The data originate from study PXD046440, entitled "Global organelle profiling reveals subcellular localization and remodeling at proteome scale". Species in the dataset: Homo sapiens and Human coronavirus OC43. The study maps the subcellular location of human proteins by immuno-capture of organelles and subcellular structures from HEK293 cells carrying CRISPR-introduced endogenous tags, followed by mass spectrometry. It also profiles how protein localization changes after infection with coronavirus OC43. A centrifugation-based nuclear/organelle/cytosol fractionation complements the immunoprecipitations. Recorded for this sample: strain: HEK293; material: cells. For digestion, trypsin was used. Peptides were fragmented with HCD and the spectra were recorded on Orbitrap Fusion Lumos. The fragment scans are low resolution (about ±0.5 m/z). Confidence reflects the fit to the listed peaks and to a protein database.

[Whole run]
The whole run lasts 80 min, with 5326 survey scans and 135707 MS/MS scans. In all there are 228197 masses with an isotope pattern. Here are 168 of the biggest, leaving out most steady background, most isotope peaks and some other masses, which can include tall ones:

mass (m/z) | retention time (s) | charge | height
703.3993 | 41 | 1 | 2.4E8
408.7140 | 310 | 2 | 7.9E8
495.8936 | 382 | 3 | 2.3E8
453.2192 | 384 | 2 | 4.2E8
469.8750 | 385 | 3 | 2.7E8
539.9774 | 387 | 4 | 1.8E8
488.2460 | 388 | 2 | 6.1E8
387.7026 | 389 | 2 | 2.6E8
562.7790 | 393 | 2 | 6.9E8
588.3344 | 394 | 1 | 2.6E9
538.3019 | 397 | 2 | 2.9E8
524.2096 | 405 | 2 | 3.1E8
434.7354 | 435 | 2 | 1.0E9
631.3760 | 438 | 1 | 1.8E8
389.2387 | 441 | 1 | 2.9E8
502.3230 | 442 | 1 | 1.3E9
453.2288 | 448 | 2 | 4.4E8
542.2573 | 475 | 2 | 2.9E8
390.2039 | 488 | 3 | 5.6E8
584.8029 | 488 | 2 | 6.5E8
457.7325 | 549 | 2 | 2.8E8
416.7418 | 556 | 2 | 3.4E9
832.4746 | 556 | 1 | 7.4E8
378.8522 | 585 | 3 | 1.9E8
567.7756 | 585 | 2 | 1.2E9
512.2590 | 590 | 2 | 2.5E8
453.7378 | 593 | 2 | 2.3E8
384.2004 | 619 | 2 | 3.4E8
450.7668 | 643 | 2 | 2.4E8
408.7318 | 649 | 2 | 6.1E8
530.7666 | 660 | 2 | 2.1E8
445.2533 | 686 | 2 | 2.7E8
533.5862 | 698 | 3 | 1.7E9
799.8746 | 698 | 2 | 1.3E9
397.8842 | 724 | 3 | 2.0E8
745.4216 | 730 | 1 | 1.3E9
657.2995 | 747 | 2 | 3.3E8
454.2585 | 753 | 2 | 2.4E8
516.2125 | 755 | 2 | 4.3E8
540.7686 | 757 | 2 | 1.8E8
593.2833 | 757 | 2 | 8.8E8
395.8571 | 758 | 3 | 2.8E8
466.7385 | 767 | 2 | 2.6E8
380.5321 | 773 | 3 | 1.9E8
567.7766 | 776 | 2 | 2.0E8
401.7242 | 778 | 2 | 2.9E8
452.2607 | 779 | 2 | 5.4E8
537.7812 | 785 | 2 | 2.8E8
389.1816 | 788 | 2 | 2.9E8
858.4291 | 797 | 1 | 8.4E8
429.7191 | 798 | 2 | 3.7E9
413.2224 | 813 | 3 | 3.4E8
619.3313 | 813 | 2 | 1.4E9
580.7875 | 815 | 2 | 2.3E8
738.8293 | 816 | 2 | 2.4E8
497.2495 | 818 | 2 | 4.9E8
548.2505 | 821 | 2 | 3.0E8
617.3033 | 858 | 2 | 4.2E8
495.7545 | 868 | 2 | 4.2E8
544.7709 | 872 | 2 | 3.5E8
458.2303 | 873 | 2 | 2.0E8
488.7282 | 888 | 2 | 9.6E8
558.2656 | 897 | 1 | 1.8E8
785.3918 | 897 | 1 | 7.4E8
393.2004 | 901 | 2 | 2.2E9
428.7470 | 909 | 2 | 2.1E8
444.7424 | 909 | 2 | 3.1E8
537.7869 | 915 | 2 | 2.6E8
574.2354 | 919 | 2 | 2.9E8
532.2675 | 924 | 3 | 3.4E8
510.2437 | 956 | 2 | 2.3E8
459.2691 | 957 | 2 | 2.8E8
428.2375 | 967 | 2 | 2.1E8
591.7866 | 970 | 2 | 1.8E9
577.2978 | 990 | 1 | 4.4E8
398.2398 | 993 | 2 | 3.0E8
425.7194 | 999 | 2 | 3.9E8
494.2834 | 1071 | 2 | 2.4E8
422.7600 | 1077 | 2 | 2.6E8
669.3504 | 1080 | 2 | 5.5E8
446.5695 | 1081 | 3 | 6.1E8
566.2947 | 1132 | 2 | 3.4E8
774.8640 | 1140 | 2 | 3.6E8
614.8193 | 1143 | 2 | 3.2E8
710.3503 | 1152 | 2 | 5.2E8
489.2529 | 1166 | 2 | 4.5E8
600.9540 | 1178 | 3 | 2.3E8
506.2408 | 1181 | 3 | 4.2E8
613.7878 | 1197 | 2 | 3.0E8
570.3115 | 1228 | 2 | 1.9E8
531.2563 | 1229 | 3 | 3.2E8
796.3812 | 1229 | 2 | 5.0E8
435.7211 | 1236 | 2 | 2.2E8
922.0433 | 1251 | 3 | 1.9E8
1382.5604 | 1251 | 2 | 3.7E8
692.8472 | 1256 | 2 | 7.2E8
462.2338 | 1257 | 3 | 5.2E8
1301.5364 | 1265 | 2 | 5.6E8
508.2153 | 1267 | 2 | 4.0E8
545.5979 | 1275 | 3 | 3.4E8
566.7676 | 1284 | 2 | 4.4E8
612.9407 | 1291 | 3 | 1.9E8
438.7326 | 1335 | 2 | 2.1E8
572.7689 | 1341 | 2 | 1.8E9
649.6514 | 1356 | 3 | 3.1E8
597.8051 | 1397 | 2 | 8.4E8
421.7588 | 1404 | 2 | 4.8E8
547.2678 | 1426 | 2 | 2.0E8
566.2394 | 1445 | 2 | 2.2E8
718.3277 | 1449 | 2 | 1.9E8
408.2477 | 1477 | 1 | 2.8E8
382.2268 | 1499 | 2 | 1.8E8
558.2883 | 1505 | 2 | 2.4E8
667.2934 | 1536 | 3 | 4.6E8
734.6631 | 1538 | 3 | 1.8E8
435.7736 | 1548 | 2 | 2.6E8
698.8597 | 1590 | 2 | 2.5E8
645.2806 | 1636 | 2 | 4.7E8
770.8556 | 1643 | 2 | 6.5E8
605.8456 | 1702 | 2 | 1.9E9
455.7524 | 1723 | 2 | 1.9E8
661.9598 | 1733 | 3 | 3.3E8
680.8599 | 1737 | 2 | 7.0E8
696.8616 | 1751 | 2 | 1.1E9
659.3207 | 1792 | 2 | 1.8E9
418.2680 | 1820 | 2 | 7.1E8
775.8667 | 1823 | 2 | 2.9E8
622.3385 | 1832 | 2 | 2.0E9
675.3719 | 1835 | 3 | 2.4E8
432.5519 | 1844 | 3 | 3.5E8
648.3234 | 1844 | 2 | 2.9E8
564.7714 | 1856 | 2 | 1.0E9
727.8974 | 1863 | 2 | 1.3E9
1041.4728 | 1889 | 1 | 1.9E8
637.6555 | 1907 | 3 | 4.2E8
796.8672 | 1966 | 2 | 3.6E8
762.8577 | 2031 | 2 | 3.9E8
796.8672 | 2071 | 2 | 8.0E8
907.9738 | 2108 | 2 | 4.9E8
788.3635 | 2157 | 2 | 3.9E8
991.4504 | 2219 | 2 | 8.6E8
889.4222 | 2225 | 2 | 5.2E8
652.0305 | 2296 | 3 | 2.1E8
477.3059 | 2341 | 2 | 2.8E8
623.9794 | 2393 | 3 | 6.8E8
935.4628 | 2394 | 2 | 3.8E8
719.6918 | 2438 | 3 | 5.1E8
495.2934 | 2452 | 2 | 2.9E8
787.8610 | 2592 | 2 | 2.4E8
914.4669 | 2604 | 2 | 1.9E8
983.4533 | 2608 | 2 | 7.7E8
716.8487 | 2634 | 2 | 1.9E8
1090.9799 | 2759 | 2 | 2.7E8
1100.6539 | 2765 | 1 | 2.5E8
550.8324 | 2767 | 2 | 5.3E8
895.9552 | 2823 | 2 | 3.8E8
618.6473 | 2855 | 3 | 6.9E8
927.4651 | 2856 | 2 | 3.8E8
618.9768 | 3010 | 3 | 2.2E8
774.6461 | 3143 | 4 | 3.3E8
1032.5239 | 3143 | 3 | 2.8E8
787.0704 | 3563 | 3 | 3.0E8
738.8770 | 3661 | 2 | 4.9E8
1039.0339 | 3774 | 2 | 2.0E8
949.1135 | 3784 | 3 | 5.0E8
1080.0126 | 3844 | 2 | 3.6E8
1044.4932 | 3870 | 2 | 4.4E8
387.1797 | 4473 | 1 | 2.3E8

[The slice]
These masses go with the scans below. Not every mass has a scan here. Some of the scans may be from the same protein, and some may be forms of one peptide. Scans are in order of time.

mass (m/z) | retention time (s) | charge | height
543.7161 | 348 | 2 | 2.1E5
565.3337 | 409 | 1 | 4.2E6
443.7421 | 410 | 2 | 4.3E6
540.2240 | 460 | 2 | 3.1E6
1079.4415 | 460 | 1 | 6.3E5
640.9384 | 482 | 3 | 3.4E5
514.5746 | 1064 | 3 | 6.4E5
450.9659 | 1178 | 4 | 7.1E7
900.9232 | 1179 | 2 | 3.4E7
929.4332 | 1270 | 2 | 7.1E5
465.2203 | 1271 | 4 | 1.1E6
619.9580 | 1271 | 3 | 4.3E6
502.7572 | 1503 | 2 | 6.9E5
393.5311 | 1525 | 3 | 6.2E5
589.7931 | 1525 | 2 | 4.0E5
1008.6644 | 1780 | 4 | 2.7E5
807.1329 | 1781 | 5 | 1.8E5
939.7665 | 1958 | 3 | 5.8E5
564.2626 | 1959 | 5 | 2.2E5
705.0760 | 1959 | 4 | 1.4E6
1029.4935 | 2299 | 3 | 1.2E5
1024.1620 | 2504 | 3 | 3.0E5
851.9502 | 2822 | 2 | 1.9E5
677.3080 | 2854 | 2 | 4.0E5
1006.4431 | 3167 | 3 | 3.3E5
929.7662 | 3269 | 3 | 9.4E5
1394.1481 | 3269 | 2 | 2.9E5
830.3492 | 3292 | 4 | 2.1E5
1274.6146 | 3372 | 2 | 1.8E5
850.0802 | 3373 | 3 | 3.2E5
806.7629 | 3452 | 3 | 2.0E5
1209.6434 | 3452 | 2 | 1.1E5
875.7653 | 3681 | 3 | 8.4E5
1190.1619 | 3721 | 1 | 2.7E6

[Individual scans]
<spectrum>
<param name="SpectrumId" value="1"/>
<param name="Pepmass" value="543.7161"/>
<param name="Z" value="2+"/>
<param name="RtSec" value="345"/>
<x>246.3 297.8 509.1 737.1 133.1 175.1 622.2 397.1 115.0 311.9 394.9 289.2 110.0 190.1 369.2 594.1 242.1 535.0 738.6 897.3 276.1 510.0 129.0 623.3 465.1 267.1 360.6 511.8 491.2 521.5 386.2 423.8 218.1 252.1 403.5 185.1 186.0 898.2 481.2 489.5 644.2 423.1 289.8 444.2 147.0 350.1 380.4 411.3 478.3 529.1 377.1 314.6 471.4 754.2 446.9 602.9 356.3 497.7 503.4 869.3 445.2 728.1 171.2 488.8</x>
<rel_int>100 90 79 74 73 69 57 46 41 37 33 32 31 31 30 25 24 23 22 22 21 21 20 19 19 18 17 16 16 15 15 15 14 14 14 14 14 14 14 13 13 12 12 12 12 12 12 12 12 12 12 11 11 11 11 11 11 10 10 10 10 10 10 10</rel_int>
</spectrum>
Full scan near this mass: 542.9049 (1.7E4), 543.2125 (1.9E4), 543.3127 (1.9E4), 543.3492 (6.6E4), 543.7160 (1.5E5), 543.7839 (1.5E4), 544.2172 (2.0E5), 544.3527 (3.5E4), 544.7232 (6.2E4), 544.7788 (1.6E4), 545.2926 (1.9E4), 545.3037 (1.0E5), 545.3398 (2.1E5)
Peptide call: HEQNIDC(cam)GGG
Confidence: confident, 99%
Competing matches: none close
From: Calreticulin (CALR, P27797)
Peak assignments: 115.0 -> y_2-H2O; 133.1 -> y_2; 190.1 -> y_3; 267.1 -> b_2; 311.9 -> b_5++; 350.1 -> y_4; 377.1 -> b_3-H2O; 394.9 -> b_3; 465.1 -> y_5; 481.2 -> a_4; 491.2 -> b_4-H2O; 509.1 -> b_4; 510.0 -> b_4 iso1; 535.0 -> parent-H2O++; 622.2 -> b_5; 623.3 -> b_5 iso1; 737.1 -> b_6; 897.3 -> b_7; 898.2 -> b_7 iso1

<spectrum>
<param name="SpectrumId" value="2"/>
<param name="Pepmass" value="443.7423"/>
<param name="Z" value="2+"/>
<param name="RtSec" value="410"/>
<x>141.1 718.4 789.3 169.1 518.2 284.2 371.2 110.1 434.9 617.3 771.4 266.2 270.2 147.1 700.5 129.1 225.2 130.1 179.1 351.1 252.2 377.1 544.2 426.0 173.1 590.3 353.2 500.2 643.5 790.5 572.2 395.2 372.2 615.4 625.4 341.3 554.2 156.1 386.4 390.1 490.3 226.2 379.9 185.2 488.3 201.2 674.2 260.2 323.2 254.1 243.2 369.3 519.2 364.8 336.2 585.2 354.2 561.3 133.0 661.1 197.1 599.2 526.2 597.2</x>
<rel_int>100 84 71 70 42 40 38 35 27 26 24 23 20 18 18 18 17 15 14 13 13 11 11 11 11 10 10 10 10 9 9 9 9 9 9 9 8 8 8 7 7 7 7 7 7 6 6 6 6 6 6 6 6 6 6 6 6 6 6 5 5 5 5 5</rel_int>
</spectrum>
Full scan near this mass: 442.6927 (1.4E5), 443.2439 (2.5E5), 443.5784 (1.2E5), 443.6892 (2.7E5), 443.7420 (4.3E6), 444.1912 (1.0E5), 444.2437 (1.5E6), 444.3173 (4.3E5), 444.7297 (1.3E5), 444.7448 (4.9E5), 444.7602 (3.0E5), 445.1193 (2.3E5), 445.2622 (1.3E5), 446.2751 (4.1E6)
Peptide call: PATVFSHK
Confidence: confident, 99%
Competing matches: none close
From: GPI-anchor transamidase (PIGK, Q92643)
Peak assignments: 110.1 -> imm. H; 129.1 -> y_1-H2O; 141.1 -> a_2; 147.1 -> y_1; 169.1 -> b_2; 252.2 -> b_3-H2O; 266.2 -> y_2-H2O; 270.2 -> b_3; 284.2 -> y_2; 353.2 -> y_3-H2O; 369.3 -> b_4; 371.2 -> y_3; 372.2 -> y_3 iso1; 395.2 -> y_7++; 434.9 -> parent-H2O++; 488.3 -> a_5; 500.2 -> y_4-H2O; 518.2 -> y_4; 519.2 -> y_4 iso1; 585.2 -> b_6-H2O; 599.2 -> y_5-H2O; 617.3 -> y_5; 718.4 -> y_6; 771.4 -> y_7-H2O; 789.3 -> y_7; 790.5 -> y_7 iso1

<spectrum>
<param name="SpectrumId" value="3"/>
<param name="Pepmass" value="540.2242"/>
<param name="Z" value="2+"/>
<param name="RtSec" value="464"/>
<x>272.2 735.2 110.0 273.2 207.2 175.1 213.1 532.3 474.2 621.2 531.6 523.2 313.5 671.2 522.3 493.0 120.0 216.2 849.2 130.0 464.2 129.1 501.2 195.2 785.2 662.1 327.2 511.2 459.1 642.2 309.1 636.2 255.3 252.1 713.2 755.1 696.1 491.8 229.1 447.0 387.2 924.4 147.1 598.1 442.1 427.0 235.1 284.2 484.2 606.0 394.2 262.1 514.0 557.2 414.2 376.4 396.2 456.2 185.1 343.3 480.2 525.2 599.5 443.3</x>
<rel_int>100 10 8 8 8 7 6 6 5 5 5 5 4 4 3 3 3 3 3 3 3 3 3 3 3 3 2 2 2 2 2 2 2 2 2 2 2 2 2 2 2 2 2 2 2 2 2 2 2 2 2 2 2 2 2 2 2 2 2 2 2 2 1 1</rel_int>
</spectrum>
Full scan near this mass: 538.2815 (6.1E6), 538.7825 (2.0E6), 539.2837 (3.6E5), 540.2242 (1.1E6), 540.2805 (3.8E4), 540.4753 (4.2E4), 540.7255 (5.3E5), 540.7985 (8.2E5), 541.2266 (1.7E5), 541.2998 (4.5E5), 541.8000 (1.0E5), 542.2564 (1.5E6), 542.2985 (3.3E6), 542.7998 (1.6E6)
Peptide call: (ac)-STNNM(ox)SDPR
Confidence: confident, 99%
Competing matches: none close
From: PAT complex subunit Asterix (WDR83OS, Q9Y284)
Peak assignments: 130.0 -> b_1; 175.1 -> y_1; 213.1 -> b_2-H2O; 272.2 -> y_2; 327.2 -> b_3-H2O; 459.1 -> b_4; 474.2 -> y_4; 621.2 -> y_5; 735.2 -> y_6

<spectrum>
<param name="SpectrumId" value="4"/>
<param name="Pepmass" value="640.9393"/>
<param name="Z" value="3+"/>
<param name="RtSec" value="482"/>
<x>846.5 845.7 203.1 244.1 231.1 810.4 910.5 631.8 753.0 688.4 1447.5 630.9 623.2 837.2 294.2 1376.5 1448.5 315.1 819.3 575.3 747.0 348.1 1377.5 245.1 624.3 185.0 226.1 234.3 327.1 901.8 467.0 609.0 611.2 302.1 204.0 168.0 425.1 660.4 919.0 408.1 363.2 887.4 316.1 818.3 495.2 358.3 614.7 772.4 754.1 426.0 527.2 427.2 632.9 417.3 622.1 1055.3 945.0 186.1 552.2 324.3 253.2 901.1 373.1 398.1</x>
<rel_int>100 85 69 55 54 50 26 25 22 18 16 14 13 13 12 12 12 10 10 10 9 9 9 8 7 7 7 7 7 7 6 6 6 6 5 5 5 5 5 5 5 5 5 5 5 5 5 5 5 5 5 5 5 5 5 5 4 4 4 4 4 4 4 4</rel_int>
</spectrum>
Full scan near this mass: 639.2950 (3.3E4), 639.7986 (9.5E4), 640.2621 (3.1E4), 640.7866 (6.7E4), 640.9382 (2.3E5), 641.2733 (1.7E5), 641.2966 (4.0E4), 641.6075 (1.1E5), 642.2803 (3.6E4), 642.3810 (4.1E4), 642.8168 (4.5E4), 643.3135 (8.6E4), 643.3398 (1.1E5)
Peptide call: TEADEDRGQGDSSEEAPK
Confidence: confident, 99%
Competing matches: none close
From: Sushi domain-containing protein 5 (SUSD5, O60279)
Peak assignments: 203.1 -> a_2; 226.1 -> y_2-H2O; 231.1 -> b_2; 244.1 -> y_2; 302.1 -> b_3; 315.1 -> y_3; 417.3 -> b_4; 630.9 -> y_12++; 660.4 -> y_6; 688.4 -> y_13++; 747.0 -> y_7; 753.0 -> y_14++; 810.4 -> y_15++; 837.2 -> y_16-H2O++ or y_16-NH3++; 845.7 -> y_16++; 910.5 -> y_17++

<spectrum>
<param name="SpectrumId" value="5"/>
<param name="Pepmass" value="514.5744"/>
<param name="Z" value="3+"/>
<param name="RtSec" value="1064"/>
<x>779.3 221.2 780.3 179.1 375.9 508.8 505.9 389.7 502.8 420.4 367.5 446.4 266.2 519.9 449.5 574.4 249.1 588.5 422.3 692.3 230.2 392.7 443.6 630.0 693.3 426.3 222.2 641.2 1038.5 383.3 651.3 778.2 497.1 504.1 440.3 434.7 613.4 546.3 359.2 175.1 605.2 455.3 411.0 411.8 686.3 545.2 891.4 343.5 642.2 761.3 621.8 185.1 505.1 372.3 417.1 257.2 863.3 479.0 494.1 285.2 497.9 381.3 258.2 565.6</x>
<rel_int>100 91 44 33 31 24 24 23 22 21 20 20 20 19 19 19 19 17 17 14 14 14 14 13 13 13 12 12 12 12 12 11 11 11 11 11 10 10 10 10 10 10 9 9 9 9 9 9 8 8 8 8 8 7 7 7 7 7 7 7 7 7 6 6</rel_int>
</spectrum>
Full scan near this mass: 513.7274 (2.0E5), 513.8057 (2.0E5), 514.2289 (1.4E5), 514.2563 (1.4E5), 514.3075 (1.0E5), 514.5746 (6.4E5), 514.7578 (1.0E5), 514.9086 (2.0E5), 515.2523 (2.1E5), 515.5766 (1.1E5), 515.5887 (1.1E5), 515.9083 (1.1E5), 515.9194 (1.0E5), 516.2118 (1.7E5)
Peptide call: RLPC(cam)NHIFHTSC(cam)
Confidence: confident, 99%
Competing matches: none close
From: E3 ubiquitin-protein ligase synoviolin (SYVN1, Q86TM6)
Peak assignments: 179.1 -> y_1; 266.2 -> y_2; 367.5 -> b_3 or y_3; 389.7 -> b_6++; 392.7 -> y_9+++ or b_9+++; 446.4 -> b_7++; 504.1 -> y_4; 519.9 -> b_8++; 588.5 -> y_9++ or b_9++; 630.0 -> b_10-H2O++; 651.3 -> y_5; 1038.5 -> b_8

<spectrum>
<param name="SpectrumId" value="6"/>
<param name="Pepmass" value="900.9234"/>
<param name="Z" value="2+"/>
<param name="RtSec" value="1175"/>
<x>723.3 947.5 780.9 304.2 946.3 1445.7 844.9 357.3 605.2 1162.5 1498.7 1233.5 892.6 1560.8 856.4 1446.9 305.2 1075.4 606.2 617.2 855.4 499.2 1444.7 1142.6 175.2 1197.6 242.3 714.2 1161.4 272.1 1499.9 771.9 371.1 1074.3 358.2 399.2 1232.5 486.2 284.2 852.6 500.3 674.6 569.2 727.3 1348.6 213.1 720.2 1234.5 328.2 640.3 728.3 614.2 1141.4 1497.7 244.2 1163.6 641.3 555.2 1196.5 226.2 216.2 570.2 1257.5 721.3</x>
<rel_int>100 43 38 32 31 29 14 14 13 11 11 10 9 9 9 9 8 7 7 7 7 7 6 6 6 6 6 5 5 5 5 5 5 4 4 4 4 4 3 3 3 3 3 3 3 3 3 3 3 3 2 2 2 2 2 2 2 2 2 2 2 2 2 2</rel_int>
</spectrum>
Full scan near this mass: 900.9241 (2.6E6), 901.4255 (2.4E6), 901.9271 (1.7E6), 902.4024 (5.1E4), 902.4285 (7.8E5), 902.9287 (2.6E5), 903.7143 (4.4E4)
Peptide call: IKDPDASKPEDWDER
Confidence: confident, 99%
Competing matches: none close
From: Calreticulin (CALR, P27797)
Peak assignments: 175.2 -> y_1; 242.3 -> b_2; 304.2 -> y_2; 357.3 -> b_3; 358.2 -> b_3 iso1; 569.2 -> b_5; 605.2 -> y_4; 640.3 -> b_6; 720.2 -> y_5; 721.3 -> y_5 iso1; 723.3 -> y_12++; 727.3 -> b_7; 855.4 -> b_8; 946.3 -> y_7; 1161.4 -> y_9; 1196.5 -> b_11; 1232.5 -> y_10; 1444.7 -> y_12; 1497.7 -> b_13

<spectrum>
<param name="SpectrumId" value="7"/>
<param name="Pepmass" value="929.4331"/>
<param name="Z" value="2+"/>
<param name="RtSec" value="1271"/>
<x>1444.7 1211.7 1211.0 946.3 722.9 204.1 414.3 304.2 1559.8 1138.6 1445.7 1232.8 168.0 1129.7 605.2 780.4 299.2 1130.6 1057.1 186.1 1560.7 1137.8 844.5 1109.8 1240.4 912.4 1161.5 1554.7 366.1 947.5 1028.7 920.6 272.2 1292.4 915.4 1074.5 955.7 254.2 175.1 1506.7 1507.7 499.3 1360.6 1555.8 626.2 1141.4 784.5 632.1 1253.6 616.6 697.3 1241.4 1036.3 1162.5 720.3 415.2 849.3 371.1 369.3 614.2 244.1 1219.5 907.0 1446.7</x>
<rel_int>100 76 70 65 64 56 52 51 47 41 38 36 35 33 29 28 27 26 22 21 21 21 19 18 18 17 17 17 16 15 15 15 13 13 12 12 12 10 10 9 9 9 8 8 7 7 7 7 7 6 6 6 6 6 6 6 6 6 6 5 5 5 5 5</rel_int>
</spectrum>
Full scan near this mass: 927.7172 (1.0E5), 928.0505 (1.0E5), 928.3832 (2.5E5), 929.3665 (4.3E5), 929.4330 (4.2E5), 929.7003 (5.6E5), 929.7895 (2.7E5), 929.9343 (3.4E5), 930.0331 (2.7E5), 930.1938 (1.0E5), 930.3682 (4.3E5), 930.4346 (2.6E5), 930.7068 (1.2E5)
Relative to scan 6, the neutral mass is about 57.02 Da heavier. Shared peaks include that scan's y_2, y_4, y_5, y_7, y_9, y_10, y_12 and y_12++. Moved by the same mass: scan 6's b_2 to 299.2, b_3 to 414.3, b_6 to 697.3, b_7 to 784.5, b_8 to 912.4.
Peptide call: (cam)-IKDPDASKPEDWDER
Confidence: probable, 85%
Competing matches: something else [unlikely, 15%]
From: Calreticulin (CALR, P27797)
Peak assignments: 175.1 -> y_1; 299.2 -> b_2; 304.2 -> y_2; 414.3 -> b_3; 415.2 -> b_3 iso1; 605.2 -> y_4; 697.3 -> b_6; 720.3 -> y_5; 722.9 -> y_12++; 780.4 -> y_13++; 784.5 -> b_7; 844.5 -> y_14++; 849.3 -> y_6; 912.4 -> b_8; 920.6 -> parent-H2O++; 946.3 -> y_7; 947.5 -> y_7 iso1; 1074.5 -> y_8; 1138.6 -> b_10; 1161.5 -> y_9; 1162.5 -> y_9 iso1; 1232.8 -> y_10; 1253.6 -> b_11; 1444.7 -> y_12; 1445.7 -> y_12 iso1; 1554.7 -> b_13; 1555.8 -> b_13 iso1; 1559.8 -> y_13; 1560.7 -> y_13 iso1

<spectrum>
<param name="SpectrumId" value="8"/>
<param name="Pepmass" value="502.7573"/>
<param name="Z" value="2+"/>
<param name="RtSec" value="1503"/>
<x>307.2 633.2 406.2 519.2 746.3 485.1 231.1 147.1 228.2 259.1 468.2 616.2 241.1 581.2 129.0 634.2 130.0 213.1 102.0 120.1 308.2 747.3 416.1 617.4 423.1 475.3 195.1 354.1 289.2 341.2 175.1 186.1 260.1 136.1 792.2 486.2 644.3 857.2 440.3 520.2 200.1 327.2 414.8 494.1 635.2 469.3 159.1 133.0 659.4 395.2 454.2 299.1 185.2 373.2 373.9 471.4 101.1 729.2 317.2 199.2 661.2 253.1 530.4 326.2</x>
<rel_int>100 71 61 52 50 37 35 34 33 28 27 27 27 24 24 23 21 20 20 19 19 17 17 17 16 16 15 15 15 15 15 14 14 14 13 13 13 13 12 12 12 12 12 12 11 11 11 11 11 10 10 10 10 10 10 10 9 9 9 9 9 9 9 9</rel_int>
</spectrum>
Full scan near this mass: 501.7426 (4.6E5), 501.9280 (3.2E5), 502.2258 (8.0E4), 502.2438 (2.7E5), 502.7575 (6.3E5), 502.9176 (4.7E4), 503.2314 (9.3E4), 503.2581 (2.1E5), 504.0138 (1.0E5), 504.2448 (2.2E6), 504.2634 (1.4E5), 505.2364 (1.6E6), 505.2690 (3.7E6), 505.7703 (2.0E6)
Peptide call: EELNLVC(cam)K
Confidence: confident, 99%
Competing matches: none close
From: Pseudouridylate synthase RPUSD4, mitochondrial (RPUSD4, Q96CM3)
Peak assignments: 102.0 -> a_1; 129.0 -> y_1-H2O; 147.1 -> y_1; 231.1 -> a_2; 241.1 -> b_2-H2O; 259.1 -> b_2; 289.2 -> y_2-H2O; 307.2 -> y_2; 317.2 -> y_5++; 354.1 -> b_3-H2O; 406.2 -> y_3; 468.2 -> b_4-H2O; 469.3 -> b_4-H2O iso1; 519.2 -> y_4; 520.2 -> y_4 iso1; 581.2 -> b_5-H2O; 633.2 -> y_5; 634.2 -> y_5 iso1; 746.3 -> y_6; 747.3 -> y_6 iso1

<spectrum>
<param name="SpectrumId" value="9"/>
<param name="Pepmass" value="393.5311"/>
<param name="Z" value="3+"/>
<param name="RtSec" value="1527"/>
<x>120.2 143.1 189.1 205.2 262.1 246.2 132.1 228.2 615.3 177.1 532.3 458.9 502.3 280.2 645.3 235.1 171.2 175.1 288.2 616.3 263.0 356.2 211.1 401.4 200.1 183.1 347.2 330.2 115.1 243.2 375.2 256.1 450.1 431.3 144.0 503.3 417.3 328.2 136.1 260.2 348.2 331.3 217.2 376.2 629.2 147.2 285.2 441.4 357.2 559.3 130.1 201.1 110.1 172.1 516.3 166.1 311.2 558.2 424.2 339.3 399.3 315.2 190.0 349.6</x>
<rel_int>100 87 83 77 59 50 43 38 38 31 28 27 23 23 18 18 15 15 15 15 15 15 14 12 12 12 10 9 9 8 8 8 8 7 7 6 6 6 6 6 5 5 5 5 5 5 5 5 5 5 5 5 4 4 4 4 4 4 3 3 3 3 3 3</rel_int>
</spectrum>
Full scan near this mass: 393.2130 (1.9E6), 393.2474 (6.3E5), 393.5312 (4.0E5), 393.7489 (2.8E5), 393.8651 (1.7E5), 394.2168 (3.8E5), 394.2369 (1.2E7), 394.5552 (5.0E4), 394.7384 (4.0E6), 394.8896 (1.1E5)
Peptide call: DFDREVEIR
Confidence: confident, 99%
Competing matches: none close
From: Borealin (CDCA8, Q53HL2)
Peak assignments: 120.2 -> imm. F; 175.1 -> y_1; 235.1 -> a_2; 288.2 -> y_2; 401.4 -> y_6++; 417.3 -> y_3; 458.9 -> y_7++; 532.3 -> y_8++; 645.3 -> y_5

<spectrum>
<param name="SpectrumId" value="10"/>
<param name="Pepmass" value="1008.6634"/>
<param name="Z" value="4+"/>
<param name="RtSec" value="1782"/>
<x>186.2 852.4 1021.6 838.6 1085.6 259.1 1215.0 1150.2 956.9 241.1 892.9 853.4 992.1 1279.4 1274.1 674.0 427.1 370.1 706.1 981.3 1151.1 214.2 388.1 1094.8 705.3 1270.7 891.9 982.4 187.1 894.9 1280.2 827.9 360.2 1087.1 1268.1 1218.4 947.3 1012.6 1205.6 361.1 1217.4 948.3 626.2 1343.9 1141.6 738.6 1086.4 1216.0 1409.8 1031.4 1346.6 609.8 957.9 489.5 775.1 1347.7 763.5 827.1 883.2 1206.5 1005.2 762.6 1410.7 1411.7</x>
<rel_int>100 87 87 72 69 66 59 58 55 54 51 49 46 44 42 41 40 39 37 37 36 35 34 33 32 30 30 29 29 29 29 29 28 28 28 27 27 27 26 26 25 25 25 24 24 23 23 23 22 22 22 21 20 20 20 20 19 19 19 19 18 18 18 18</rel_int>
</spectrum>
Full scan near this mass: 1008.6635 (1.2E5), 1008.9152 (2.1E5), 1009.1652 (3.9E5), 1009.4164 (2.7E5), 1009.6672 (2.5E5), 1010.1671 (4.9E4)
Peptide call: NVM(ox)YLHQEGEEEEEEEEEEEDGEEIEPEHEGRK
Confidence: confident, 99%
Competing matches: none close
From: SPRY domain-containing protein 3 (SPRYD3, Q8NCJ5)
Peak assignments: 186.2 -> a_2; 214.2 -> b_2; 360.2 -> y_3; 388.1 -> b_6++; 489.5 -> y_4; 626.2 -> y_5; 674.0 -> b_11++; 705.3 -> y_12++; 738.6 -> b_12++; 852.4 -> y_7; 853.4 -> y_7 iso1; 891.9 -> y_15++; 981.3 -> y_8; 982.4 -> y_8 iso1; 1031.4 -> b_8; 1085.6 -> y_18++; 1087.1 -> y_27+++; 1094.8 -> y_9; 1150.2 -> y_19++; 1205.6 -> y_10-H2O or y_20-H2O++; 1215.0 -> y_20++; 1217.4 -> b_10; 1279.4 -> y_21++; 1343.9 -> y_22++; 1346.6 -> b_11; 1347.7 -> b_11 iso1; 1409.8 -> y_12; 1410.7 -> y_12 iso1

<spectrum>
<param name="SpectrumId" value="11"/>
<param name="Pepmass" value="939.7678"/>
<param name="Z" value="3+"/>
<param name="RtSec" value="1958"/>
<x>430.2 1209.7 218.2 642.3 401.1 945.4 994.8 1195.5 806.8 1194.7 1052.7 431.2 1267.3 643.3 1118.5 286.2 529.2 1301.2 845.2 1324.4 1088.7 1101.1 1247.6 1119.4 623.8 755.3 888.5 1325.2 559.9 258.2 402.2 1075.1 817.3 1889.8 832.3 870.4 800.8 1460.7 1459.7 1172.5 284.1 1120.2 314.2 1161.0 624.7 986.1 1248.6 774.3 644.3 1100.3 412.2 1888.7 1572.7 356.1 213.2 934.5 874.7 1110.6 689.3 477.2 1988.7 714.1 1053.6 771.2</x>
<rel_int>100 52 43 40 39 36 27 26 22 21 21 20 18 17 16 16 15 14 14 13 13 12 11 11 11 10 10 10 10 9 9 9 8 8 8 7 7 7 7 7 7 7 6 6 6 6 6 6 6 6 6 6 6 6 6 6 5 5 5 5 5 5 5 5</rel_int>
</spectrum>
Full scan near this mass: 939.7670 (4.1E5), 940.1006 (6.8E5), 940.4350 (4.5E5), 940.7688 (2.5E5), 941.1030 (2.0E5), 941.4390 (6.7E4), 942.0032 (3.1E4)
Peptide call: (cam)-IDDPTDSKPEDWDKPEHIPDPDAK
Confidence: probable, 85%
Competing matches: something else [unlikely, 15%]
From: Calreticulin (CALR, P27797)
Peak assignments: 218.2 -> y_2; 258.2 -> a_2; 286.2 -> b_2; 401.1 -> b_3; 402.2 -> b_3 iso1; 412.2 -> y_4-H2O; 430.2 -> y_4; 431.2 -> y_4 iso1; 559.9 -> y_10++; 623.8 -> y_11++; 642.3 -> y_6; 643.3 -> y_6 iso1; 755.3 -> y_7; 1052.7 -> y_18++; 1088.7 -> b_18++; 1101.1 -> y_19-H2O++; 1118.5 -> y_10; 1119.4 -> y_10 iso1; 1194.7 -> b_20++; 1324.4 -> y_23++

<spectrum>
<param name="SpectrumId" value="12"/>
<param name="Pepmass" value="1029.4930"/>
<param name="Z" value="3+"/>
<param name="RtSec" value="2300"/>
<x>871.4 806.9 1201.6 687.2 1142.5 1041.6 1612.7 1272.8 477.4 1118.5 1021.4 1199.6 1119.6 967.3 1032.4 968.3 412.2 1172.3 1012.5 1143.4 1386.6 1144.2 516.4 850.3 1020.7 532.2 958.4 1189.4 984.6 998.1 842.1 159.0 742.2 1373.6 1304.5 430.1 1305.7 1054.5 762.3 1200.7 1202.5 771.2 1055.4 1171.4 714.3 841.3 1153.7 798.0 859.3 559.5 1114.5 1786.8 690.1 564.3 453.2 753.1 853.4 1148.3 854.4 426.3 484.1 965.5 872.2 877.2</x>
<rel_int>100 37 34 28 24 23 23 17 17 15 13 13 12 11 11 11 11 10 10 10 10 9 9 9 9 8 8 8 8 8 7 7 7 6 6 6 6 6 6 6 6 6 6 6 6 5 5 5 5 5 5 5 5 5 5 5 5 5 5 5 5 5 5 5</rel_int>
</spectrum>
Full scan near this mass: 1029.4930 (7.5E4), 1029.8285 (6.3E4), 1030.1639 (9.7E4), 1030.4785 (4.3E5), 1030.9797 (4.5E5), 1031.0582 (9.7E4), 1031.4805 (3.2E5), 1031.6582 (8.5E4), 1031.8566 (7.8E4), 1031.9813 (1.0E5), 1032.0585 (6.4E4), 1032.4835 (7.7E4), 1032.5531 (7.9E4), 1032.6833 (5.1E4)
Peptide call: RTLNAEGTDALGPNVDGTSVSPGDTEPM(ox)IR
Confidence: probable, 90%
Competing matches: none close
From: Cytospin-B (SPECC1, Q5M775)
Peak assignments: 516.4 -> y_9++; 532.2 -> y_4; 742.2 -> b_7; 762.3 -> y_6; 841.3 -> b_17++; 859.3 -> y_7-H2O; 958.4 -> b_9; 1012.5 -> b_10-NH3; 1020.7 -> y_20-H2O++; 1118.5 -> y_10; 1119.6 -> y_10 iso1; 1142.5 -> b_11; 1143.4 -> b_11 iso1; 1199.6 -> b_12; 1200.7 -> b_12 iso1; 1201.6 -> y_24++; 1304.5 -> y_12; 1305.7 -> y_12 iso1

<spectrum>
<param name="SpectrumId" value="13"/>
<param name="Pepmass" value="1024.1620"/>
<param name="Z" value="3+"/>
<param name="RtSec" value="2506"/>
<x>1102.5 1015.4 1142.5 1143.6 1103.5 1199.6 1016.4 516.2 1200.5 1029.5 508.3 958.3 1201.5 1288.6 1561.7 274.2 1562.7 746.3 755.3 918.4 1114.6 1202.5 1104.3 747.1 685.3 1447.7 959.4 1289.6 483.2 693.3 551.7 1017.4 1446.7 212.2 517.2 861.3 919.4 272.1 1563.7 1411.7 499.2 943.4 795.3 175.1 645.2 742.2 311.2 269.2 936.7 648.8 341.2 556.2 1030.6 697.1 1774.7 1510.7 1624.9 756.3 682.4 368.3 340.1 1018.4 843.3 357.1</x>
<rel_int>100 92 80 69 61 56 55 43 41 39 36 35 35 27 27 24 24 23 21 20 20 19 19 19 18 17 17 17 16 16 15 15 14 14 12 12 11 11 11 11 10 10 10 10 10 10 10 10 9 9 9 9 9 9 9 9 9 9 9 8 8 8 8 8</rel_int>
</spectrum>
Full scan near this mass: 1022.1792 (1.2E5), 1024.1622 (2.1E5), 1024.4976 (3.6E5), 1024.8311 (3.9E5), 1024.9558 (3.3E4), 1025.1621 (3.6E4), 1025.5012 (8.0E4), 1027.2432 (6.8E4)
Against scan 12, the neutral mass is about 15.99 Da lighter. The peaks in common include scan 12's b_7, b_9, b_11 and b_12. Shifted by that mass, divided by the ion's charge: that scan's y_4 to 516.2, y_6 to 746.3, y_9++ to 508.3, y_10 to 1102.5, y_12 to 1288.6.
Peptide call: RTLNAEGTDALGPNVDGTSVSPGDTEPMIR
Confidence: confident, 99%
Competing matches: none close
From: Cytospin-B (SPECC1, Q5M775)
Peak assignments: 175.1 -> y_1; 499.2 -> y_4-NH3; 508.3 -> y_9++; 516.2 -> y_4; 517.2 -> y_4 iso1; 551.7 -> y_10++; 556.2 -> b_5; 645.2 -> y_5; 648.8 -> b_13++; 685.3 -> b_6; 742.2 -> b_7; 746.3 -> y_6; 755.3 -> b_15++; 843.3 -> b_8 or y_7-H2O; 861.3 -> y_7; 918.4 -> y_8; 919.4 -> y_8 iso1; 936.7 -> y_18++; 958.3 -> b_9; 959.4 -> b_9 iso1; 1015.4 -> y_9; 1016.4 -> y_9 iso1; 1029.5 -> b_10; 1030.6 -> b_10 iso1; 1102.5 -> y_10; 1103.5 -> y_10 iso1; 1114.6 -> y_22++ or a_11; 1142.5 -> b_11; 1143.6 -> b_11 iso1; 1199.6 -> b_12; 1200.5 -> b_12 iso1; 1201.5 -> y_11; 1202.5 -> y_11 iso1; 1288.6 -> y_12; 1289.6 -> y_12 iso1; 1446.7 -> y_14; 1561.7 -> y_15; 1562.7 -> y_15 iso1; 1624.9 -> b_16; 1774.7 -> y_17

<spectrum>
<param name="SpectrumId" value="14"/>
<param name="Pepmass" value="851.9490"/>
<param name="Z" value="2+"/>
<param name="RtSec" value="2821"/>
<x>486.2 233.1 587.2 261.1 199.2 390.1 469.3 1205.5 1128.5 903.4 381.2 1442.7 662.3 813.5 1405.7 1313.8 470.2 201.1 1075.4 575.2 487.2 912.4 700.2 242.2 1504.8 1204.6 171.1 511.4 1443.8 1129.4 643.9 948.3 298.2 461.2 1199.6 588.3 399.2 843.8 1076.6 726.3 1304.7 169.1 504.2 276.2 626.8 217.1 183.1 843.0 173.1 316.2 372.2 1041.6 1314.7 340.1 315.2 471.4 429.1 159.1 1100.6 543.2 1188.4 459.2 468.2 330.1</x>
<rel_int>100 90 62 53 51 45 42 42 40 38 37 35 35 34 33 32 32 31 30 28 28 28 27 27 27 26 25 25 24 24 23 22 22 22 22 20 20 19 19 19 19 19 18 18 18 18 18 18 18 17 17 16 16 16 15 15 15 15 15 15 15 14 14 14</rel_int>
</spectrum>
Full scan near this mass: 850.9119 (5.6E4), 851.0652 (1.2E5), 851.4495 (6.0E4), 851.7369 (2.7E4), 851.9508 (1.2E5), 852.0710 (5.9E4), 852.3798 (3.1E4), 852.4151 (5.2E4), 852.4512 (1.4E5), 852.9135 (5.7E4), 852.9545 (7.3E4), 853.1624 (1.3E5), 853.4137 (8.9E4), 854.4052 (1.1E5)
Peptide call: M(ox)IENASEVLITPLEK
Confidence: confident, 99%
Competing matches: none close
From: Rho GTPase-activating protein 26 (ARHGAP26, Q9UNA1)
Peak assignments: 233.1 -> a_2; 261.1 -> b_2; 276.2 -> y_2; 372.2 -> b_3-H2O or y_3-NH3; 390.1 -> b_3; 468.2 -> y_4-H2O; 486.2 -> y_4; 504.2 -> b_4; 575.2 -> b_5; 587.2 -> y_5; 588.3 -> y_5 iso1; 662.3 -> b_6; 700.2 -> y_6; 813.5 -> y_7; 843.0 -> parent-H2O++; 912.4 -> y_8; 1041.6 -> y_9; 1128.5 -> y_10; 1129.4 -> y_10 iso1; 1199.6 -> y_11; 1313.8 -> y_12; 1442.7 -> y_13; 1443.8 -> y_13 iso1

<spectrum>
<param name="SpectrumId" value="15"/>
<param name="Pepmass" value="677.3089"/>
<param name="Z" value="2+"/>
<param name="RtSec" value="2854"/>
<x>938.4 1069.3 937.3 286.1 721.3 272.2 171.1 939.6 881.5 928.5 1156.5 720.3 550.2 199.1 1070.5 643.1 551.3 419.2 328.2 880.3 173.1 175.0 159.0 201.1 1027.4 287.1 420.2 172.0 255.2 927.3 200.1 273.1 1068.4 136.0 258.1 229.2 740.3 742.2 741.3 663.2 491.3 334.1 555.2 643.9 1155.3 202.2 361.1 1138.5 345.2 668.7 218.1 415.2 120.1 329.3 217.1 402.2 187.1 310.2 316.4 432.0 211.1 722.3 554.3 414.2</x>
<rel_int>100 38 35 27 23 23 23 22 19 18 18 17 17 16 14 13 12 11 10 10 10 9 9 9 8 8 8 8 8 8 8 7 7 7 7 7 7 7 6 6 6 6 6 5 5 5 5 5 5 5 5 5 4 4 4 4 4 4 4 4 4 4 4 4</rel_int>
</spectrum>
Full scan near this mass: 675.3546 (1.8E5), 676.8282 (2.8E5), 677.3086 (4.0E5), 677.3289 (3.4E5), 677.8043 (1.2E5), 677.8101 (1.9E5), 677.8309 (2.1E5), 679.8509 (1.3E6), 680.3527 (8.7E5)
Peptide call: GDIMGC(cam)GIMFPR
Confidence: confident, 99%
Competing matches: none close
From: SPRY domain-containing protein 3 (SPRYD3, Q8NCJ5)
Peak assignments: 120.1 -> imm. F; 173.1 -> b_2; 175.0 -> y_1; 255.2 -> y_2-NH3; 258.1 -> a_3; 272.2 -> y_2; 286.1 -> b_3; 402.2 -> y_3-NH3; 419.2 -> y_3; 550.2 -> y_4; 663.2 -> y_5; 720.3 -> y_6; 880.3 -> y_7; 937.3 -> y_8; 1068.4 -> y_9

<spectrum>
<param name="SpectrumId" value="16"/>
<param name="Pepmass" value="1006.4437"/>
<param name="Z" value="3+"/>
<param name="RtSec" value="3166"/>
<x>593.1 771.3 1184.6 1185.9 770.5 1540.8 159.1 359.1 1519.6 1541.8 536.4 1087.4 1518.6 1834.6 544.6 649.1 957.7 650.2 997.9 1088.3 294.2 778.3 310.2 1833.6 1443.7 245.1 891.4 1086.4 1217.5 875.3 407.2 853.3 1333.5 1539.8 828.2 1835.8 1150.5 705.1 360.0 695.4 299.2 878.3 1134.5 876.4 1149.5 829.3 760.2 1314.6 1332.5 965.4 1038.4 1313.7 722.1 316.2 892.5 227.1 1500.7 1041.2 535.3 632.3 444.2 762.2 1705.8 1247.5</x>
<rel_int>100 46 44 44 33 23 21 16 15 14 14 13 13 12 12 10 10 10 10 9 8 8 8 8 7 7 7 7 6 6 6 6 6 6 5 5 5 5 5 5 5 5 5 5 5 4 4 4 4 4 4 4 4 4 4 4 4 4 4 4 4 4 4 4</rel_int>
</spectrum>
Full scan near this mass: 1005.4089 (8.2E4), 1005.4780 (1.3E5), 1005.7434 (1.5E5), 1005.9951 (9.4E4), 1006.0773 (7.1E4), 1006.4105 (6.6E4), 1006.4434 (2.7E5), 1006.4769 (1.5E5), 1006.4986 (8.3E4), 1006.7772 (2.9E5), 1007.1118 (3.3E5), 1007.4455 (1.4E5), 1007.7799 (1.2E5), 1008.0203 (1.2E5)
Peptide call: (cam)-KPEDWDEEMDGEWEPPVIQNPEYK
Confidence: unlikely, 30%
Competing matches: KPEDWDE(cam)EMDGEWEPPVIQNPEYK [unlikely, 10%]; K(cam)PEDWDEEMDGEWEPPVIQNPEYK [unlikely, 10%]; KPED(cam)WDEEMDGEWEPPVIQNPEYK [unlikely, 10%]; something else [possible, 40%]
These differ only in where the modification sits.
From: Calreticulin (CALR, P27797), if the peptide is right
Peak assignments (best match): 159.1 -> imm. W; 310.2 -> y_2; 536.4 -> y_4; 544.6 -> y_9++; 593.1 -> y_10++; 632.3 -> y_5-H2O; 778.3 -> y_6; 828.2 -> b_6; 891.4 -> y_7; 892.5 -> y_7 iso1; 1086.4 -> b_8; 1087.4 -> y_9; 1088.3 -> y_9 iso1; 1184.6 -> y_10; 1217.5 -> b_9; 1313.7 -> y_11; 1314.6 -> b_10-H2O; 1332.5 -> b_10; 1518.6 -> b_12; 1519.6 -> b_12 iso1; 1833.6 -> b_14

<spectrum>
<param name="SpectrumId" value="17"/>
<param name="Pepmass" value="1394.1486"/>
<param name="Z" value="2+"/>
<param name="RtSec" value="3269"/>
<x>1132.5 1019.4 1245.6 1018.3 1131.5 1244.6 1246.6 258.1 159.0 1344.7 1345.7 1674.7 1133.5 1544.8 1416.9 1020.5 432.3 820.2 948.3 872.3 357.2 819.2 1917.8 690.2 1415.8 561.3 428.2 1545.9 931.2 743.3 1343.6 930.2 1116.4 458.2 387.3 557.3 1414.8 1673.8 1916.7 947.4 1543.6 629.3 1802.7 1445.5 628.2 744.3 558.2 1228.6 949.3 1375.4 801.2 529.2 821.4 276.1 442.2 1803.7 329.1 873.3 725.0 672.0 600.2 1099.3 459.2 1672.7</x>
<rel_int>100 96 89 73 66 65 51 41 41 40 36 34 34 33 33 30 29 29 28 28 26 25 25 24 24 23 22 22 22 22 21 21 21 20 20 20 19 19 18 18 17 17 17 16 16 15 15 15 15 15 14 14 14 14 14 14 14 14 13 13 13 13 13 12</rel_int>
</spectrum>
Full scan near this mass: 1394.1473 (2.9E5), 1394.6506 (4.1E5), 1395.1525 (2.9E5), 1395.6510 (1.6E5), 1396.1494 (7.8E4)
Peptide call: VAWAEADENEEEAVILAQEEEGVEK
Confidence: confident, 99%
Competing matches: none close
From: DDRGK domain-containing protein 1 (DDRGK1, Q96HY6)
Peak assignments: 159.0 -> imm. W; 258.1 -> y_2-H2O; 276.1 -> y_2; 329.1 -> a_3; 357.2 -> b_3; 428.2 -> b_4; 432.3 -> y_4; 529.2 -> a_5; 557.3 -> b_5; 561.3 -> y_5; 600.2 -> a_6; 628.2 -> b_6; 690.2 -> y_6; 743.3 -> b_7; 801.2 -> y_7-H2O; 819.2 -> y_7; 872.3 -> b_8; 873.3 -> b_8 iso1; 947.4 -> y_8; 1018.3 -> y_9; 1116.4 -> y_20++; 1131.5 -> y_10; 1244.6 -> y_11; 1343.6 -> y_12; 1344.7 -> y_24++; 1414.8 -> y_13; 1543.6 -> b_14 or y_14; 1672.7 -> y_15

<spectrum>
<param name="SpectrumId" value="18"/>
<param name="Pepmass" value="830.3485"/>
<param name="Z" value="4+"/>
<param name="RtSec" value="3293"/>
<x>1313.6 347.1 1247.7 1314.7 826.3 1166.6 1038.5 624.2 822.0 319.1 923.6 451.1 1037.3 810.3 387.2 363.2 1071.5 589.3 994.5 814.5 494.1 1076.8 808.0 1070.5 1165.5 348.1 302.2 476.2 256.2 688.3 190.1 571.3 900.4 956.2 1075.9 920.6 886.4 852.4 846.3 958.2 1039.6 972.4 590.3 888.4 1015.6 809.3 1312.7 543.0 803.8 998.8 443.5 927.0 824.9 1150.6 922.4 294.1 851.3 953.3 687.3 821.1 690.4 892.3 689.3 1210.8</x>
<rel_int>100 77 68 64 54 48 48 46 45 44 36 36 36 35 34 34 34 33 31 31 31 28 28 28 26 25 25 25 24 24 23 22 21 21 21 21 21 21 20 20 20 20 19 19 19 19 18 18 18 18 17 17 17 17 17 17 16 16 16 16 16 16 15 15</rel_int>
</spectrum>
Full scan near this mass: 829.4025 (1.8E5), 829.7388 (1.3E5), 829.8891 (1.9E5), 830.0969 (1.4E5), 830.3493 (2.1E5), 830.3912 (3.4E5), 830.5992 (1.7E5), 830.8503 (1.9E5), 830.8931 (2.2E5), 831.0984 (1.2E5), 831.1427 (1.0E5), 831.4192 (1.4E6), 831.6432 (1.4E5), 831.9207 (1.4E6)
Peptide call: no confident match

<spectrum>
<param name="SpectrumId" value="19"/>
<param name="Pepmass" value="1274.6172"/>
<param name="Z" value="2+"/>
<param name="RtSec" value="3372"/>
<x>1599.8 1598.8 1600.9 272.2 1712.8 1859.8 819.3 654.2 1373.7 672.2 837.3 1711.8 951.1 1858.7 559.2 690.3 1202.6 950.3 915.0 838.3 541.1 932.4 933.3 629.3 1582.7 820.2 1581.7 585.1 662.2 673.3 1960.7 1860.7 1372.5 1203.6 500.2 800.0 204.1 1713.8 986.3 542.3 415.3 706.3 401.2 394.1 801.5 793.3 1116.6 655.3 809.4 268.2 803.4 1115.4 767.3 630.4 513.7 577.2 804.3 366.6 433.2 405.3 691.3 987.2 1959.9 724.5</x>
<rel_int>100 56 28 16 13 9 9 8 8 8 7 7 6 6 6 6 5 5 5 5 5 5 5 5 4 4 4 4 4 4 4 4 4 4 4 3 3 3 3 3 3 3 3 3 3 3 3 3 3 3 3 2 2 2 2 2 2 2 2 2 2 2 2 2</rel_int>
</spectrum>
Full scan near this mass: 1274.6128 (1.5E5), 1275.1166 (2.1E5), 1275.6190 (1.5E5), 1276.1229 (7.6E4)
Peptide call: LFSGPSTFIPEGLSENQDEVEPR
Confidence: confident, 99%
Competing matches: none close
From: 18S rRNA (guanine-N(7))-methyltransferase (BUD23, O43709)
Peak assignments: 272.2 -> y_2; 401.2 -> y_3; 405.3 -> b_4; 500.2 -> y_4; 629.3 -> y_5; 630.4 -> y_5 iso1; 662.2 -> a_7; 672.2 -> b_7-H2O; 673.3 -> b_7-H2O iso1; 690.3 -> b_7; 691.3 -> b_7 iso1; 800.0 -> y_14++; 809.4 -> a_8; 819.3 -> b_8-H2O; 820.2 -> b_8-H2O iso1; 837.3 -> b_8; 932.4 -> b_9-H2O; 950.3 -> b_9; 986.3 -> y_8; 987.2 -> y_8 iso1; 1115.4 -> y_9; 1202.6 -> y_10; 1203.6 -> y_10 iso1; 1372.5 -> y_12; 1581.7 -> y_14-NH3; 1582.7 -> y_14-NH3 iso1; 1598.8 -> y_14; 1711.8 -> y_15; 1858.7 -> y_16; 1959.9 -> y_17

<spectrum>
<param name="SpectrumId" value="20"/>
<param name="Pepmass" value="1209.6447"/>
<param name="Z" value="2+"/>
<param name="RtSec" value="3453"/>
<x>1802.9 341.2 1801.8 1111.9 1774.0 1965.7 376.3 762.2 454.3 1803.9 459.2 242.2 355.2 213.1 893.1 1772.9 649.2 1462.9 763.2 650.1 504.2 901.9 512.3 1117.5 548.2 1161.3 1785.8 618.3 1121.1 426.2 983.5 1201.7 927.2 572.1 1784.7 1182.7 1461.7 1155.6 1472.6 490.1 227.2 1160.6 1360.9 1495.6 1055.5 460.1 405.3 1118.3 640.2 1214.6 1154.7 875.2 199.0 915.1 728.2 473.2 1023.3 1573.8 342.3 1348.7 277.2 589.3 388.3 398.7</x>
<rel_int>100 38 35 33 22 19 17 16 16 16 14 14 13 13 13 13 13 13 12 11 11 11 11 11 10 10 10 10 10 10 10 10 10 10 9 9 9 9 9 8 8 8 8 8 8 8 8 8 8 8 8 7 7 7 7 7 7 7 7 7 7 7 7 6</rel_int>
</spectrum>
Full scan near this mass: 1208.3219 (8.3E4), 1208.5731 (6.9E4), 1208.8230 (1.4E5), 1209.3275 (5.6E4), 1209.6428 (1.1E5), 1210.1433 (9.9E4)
Peptide call: VLQLYPENSEQLELITTQATK
Confidence: confident, 99%
Competing matches: none close
From: 18S rRNA (guanine-N(7))-methyltransferase (BUD23, O43709)
Peak assignments: 213.1 -> b_2; 341.2 -> b_3; 426.2 -> a_4; 454.3 -> b_4; 548.2 -> y_5; 589.3 -> a_5; 649.2 -> y_6; 762.2 -> y_7; 875.2 -> y_8; 901.9 -> y_16++; 1117.5 -> y_10; 1118.3 -> y_10 iso1; 1155.6 -> b_10-H2O; 1461.7 -> y_13; 1784.7 -> y_16-NH3; 1785.8 -> y_16-NH3 iso1; 1801.8 -> y_16

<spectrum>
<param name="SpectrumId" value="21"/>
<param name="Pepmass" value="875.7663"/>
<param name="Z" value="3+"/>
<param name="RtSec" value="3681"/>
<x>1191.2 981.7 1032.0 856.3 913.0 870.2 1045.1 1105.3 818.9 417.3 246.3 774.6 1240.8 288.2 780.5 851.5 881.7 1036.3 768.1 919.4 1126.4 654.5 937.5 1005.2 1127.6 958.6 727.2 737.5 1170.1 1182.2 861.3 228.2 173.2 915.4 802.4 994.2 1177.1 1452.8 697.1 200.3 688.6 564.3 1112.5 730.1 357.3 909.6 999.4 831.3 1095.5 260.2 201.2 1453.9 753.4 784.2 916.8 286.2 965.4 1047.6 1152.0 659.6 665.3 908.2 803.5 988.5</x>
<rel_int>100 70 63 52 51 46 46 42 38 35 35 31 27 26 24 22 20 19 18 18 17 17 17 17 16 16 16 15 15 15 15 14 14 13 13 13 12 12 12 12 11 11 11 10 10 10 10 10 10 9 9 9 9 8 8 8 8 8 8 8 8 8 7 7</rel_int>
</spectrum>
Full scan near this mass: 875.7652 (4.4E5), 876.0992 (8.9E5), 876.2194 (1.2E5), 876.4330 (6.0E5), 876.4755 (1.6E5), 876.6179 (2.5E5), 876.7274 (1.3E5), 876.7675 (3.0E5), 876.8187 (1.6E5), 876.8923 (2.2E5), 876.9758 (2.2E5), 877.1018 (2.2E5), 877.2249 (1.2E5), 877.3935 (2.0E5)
Peptide call: (cam)-DDEFTHLYTLIVRPDNTYEVK
Confidence: probable, 90%
Competing matches: none close
From: Calreticulin (CALR, P27797)
Peak assignments: 173.2 -> b_1; 228.2 -> y_2-H2O; 246.3 -> y_2; 260.2 -> a_2; 288.2 -> b_2; 357.3 -> y_3-H2O; 417.3 -> b_3; 564.3 -> b_4; 654.5 -> y_16+++; 665.3 -> b_5; 697.1 -> b_17+++; 737.5 -> y_18+++; 753.4 -> y_6; 774.6 -> y_13++; 780.5 -> y_19+++; 802.4 -> b_6; 803.5 -> b_6 iso1; 818.9 -> y_20+++; 831.3 -> b_13++; 851.5 -> y_7-NH3; 856.3 -> y_14++; 870.2 -> parent-H2O+++; 915.4 -> b_7; 965.4 -> y_8; 994.2 -> b_16++; 1032.0 -> y_17++; 1105.3 -> y_18++; 1126.4 -> b_18++

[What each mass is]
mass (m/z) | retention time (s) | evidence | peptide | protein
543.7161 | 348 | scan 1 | HEQNIDC(cam)GGG | CALR
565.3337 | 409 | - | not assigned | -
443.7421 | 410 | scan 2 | PATVFSHK | PIGK
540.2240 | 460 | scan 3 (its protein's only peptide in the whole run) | (ac)-STNNM(ox)SDPR | WDR83OS (rests on one peptide)
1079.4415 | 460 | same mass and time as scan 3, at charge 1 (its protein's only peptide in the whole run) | (ac)-STNNM(ox)SDPR | WDR83OS (rests on one peptide)
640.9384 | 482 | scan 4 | TEADEDRGQGDSSEEAPK | SUSD5
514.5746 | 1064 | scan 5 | RLPC(cam)NHIFHTSC(cam) | SYVN1
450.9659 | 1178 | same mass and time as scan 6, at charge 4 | IKDPDASKPEDWDER | CALR
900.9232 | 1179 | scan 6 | IKDPDASKPEDWDER | CALR
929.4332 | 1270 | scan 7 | (cam)-IKDPDASKPEDWDER | CALR
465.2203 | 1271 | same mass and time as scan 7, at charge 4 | (cam)-IKDPDASKPEDWDER | CALR
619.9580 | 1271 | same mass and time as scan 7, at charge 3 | (cam)-IKDPDASKPEDWDER | CALR
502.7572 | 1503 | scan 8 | EELNLVC(cam)K | RPUSD4
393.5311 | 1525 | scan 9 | DFDREVEIR | CDCA8
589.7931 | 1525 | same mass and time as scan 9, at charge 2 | DFDREVEIR | CDCA8
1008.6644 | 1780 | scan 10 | NVM(ox)YLHQEGEEEEEEEEEEEDGEEIEPEHEGRK | SPRYD3
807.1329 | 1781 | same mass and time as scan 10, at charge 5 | NVM(ox)YLHQEGEEEEEEEEEEEDGEEIEPEHEGRK | SPRYD3
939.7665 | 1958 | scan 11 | (cam)-IDDPTDSKPEDWDKPEHIPDPDAK | CALR
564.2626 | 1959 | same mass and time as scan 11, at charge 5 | (cam)-IDDPTDSKPEDWDKPEHIPDPDAK | CALR
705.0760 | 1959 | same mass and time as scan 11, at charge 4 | (cam)-IDDPTDSKPEDWDKPEHIPDPDAK | CALR
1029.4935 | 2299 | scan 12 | RTLNAEGTDALGPNVDGTSVSPGDTEPM(ox)IR | SPECC1
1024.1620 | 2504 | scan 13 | RTLNAEGTDALGPNVDGTSVSPGDTEPMIR | SPECC1
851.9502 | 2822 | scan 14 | M(ox)IENASEVLITPLEK | ARHGAP26
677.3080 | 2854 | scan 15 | GDIMGC(cam)GIMFPR | SPRYD3
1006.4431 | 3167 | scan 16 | (cam)-KPEDWDEEMDGEWEPPVIQNPEYK (only a guess) | CALR, if the peptide is right
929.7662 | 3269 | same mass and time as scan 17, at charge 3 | VAWAEADENEEEAVILAQEEEGVEK | DDRGK1
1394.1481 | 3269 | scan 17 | VAWAEADENEEEAVILAQEEEGVEK | DDRGK1
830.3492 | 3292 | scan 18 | not assigned | -
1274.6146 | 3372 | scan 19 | LFSGPSTFIPEGLSENQDEVEPR | BUD23
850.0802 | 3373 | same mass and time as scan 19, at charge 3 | LFSGPSTFIPEGLSENQDEVEPR | BUD23
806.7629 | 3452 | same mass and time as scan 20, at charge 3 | VLQLYPENSEQLELITTQATK | BUD23
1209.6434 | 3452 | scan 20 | VLQLYPENSEQLELITTQATK | BUD23
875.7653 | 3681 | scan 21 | (cam)-DDEFTHLYTLIVRPDNTYEVK | CALR
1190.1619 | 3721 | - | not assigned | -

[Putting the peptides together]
- Scans 1, 6, 7, 11 and 21: 4 peptides of Calreticulin (CALR, P27797). These scans cover residues 99-108, 165-185, 208-222 and 225-248 of its 417 residues. Scan 16 may belong here too.
- Scans 10 and 15: 2 peptides of SPRY domain-containing protein 3 (SPRYD3, Q8NCJ5). These scans cover residues 322-333 and 364-396 of its 442 residues.
- Scans 19 and 20: 2 peptides of 18S rRNA (guanine-N(7))-methyltransferase (BUD23, O43709). These scans cover residues 160-180 and 204-226 of its 281 residues.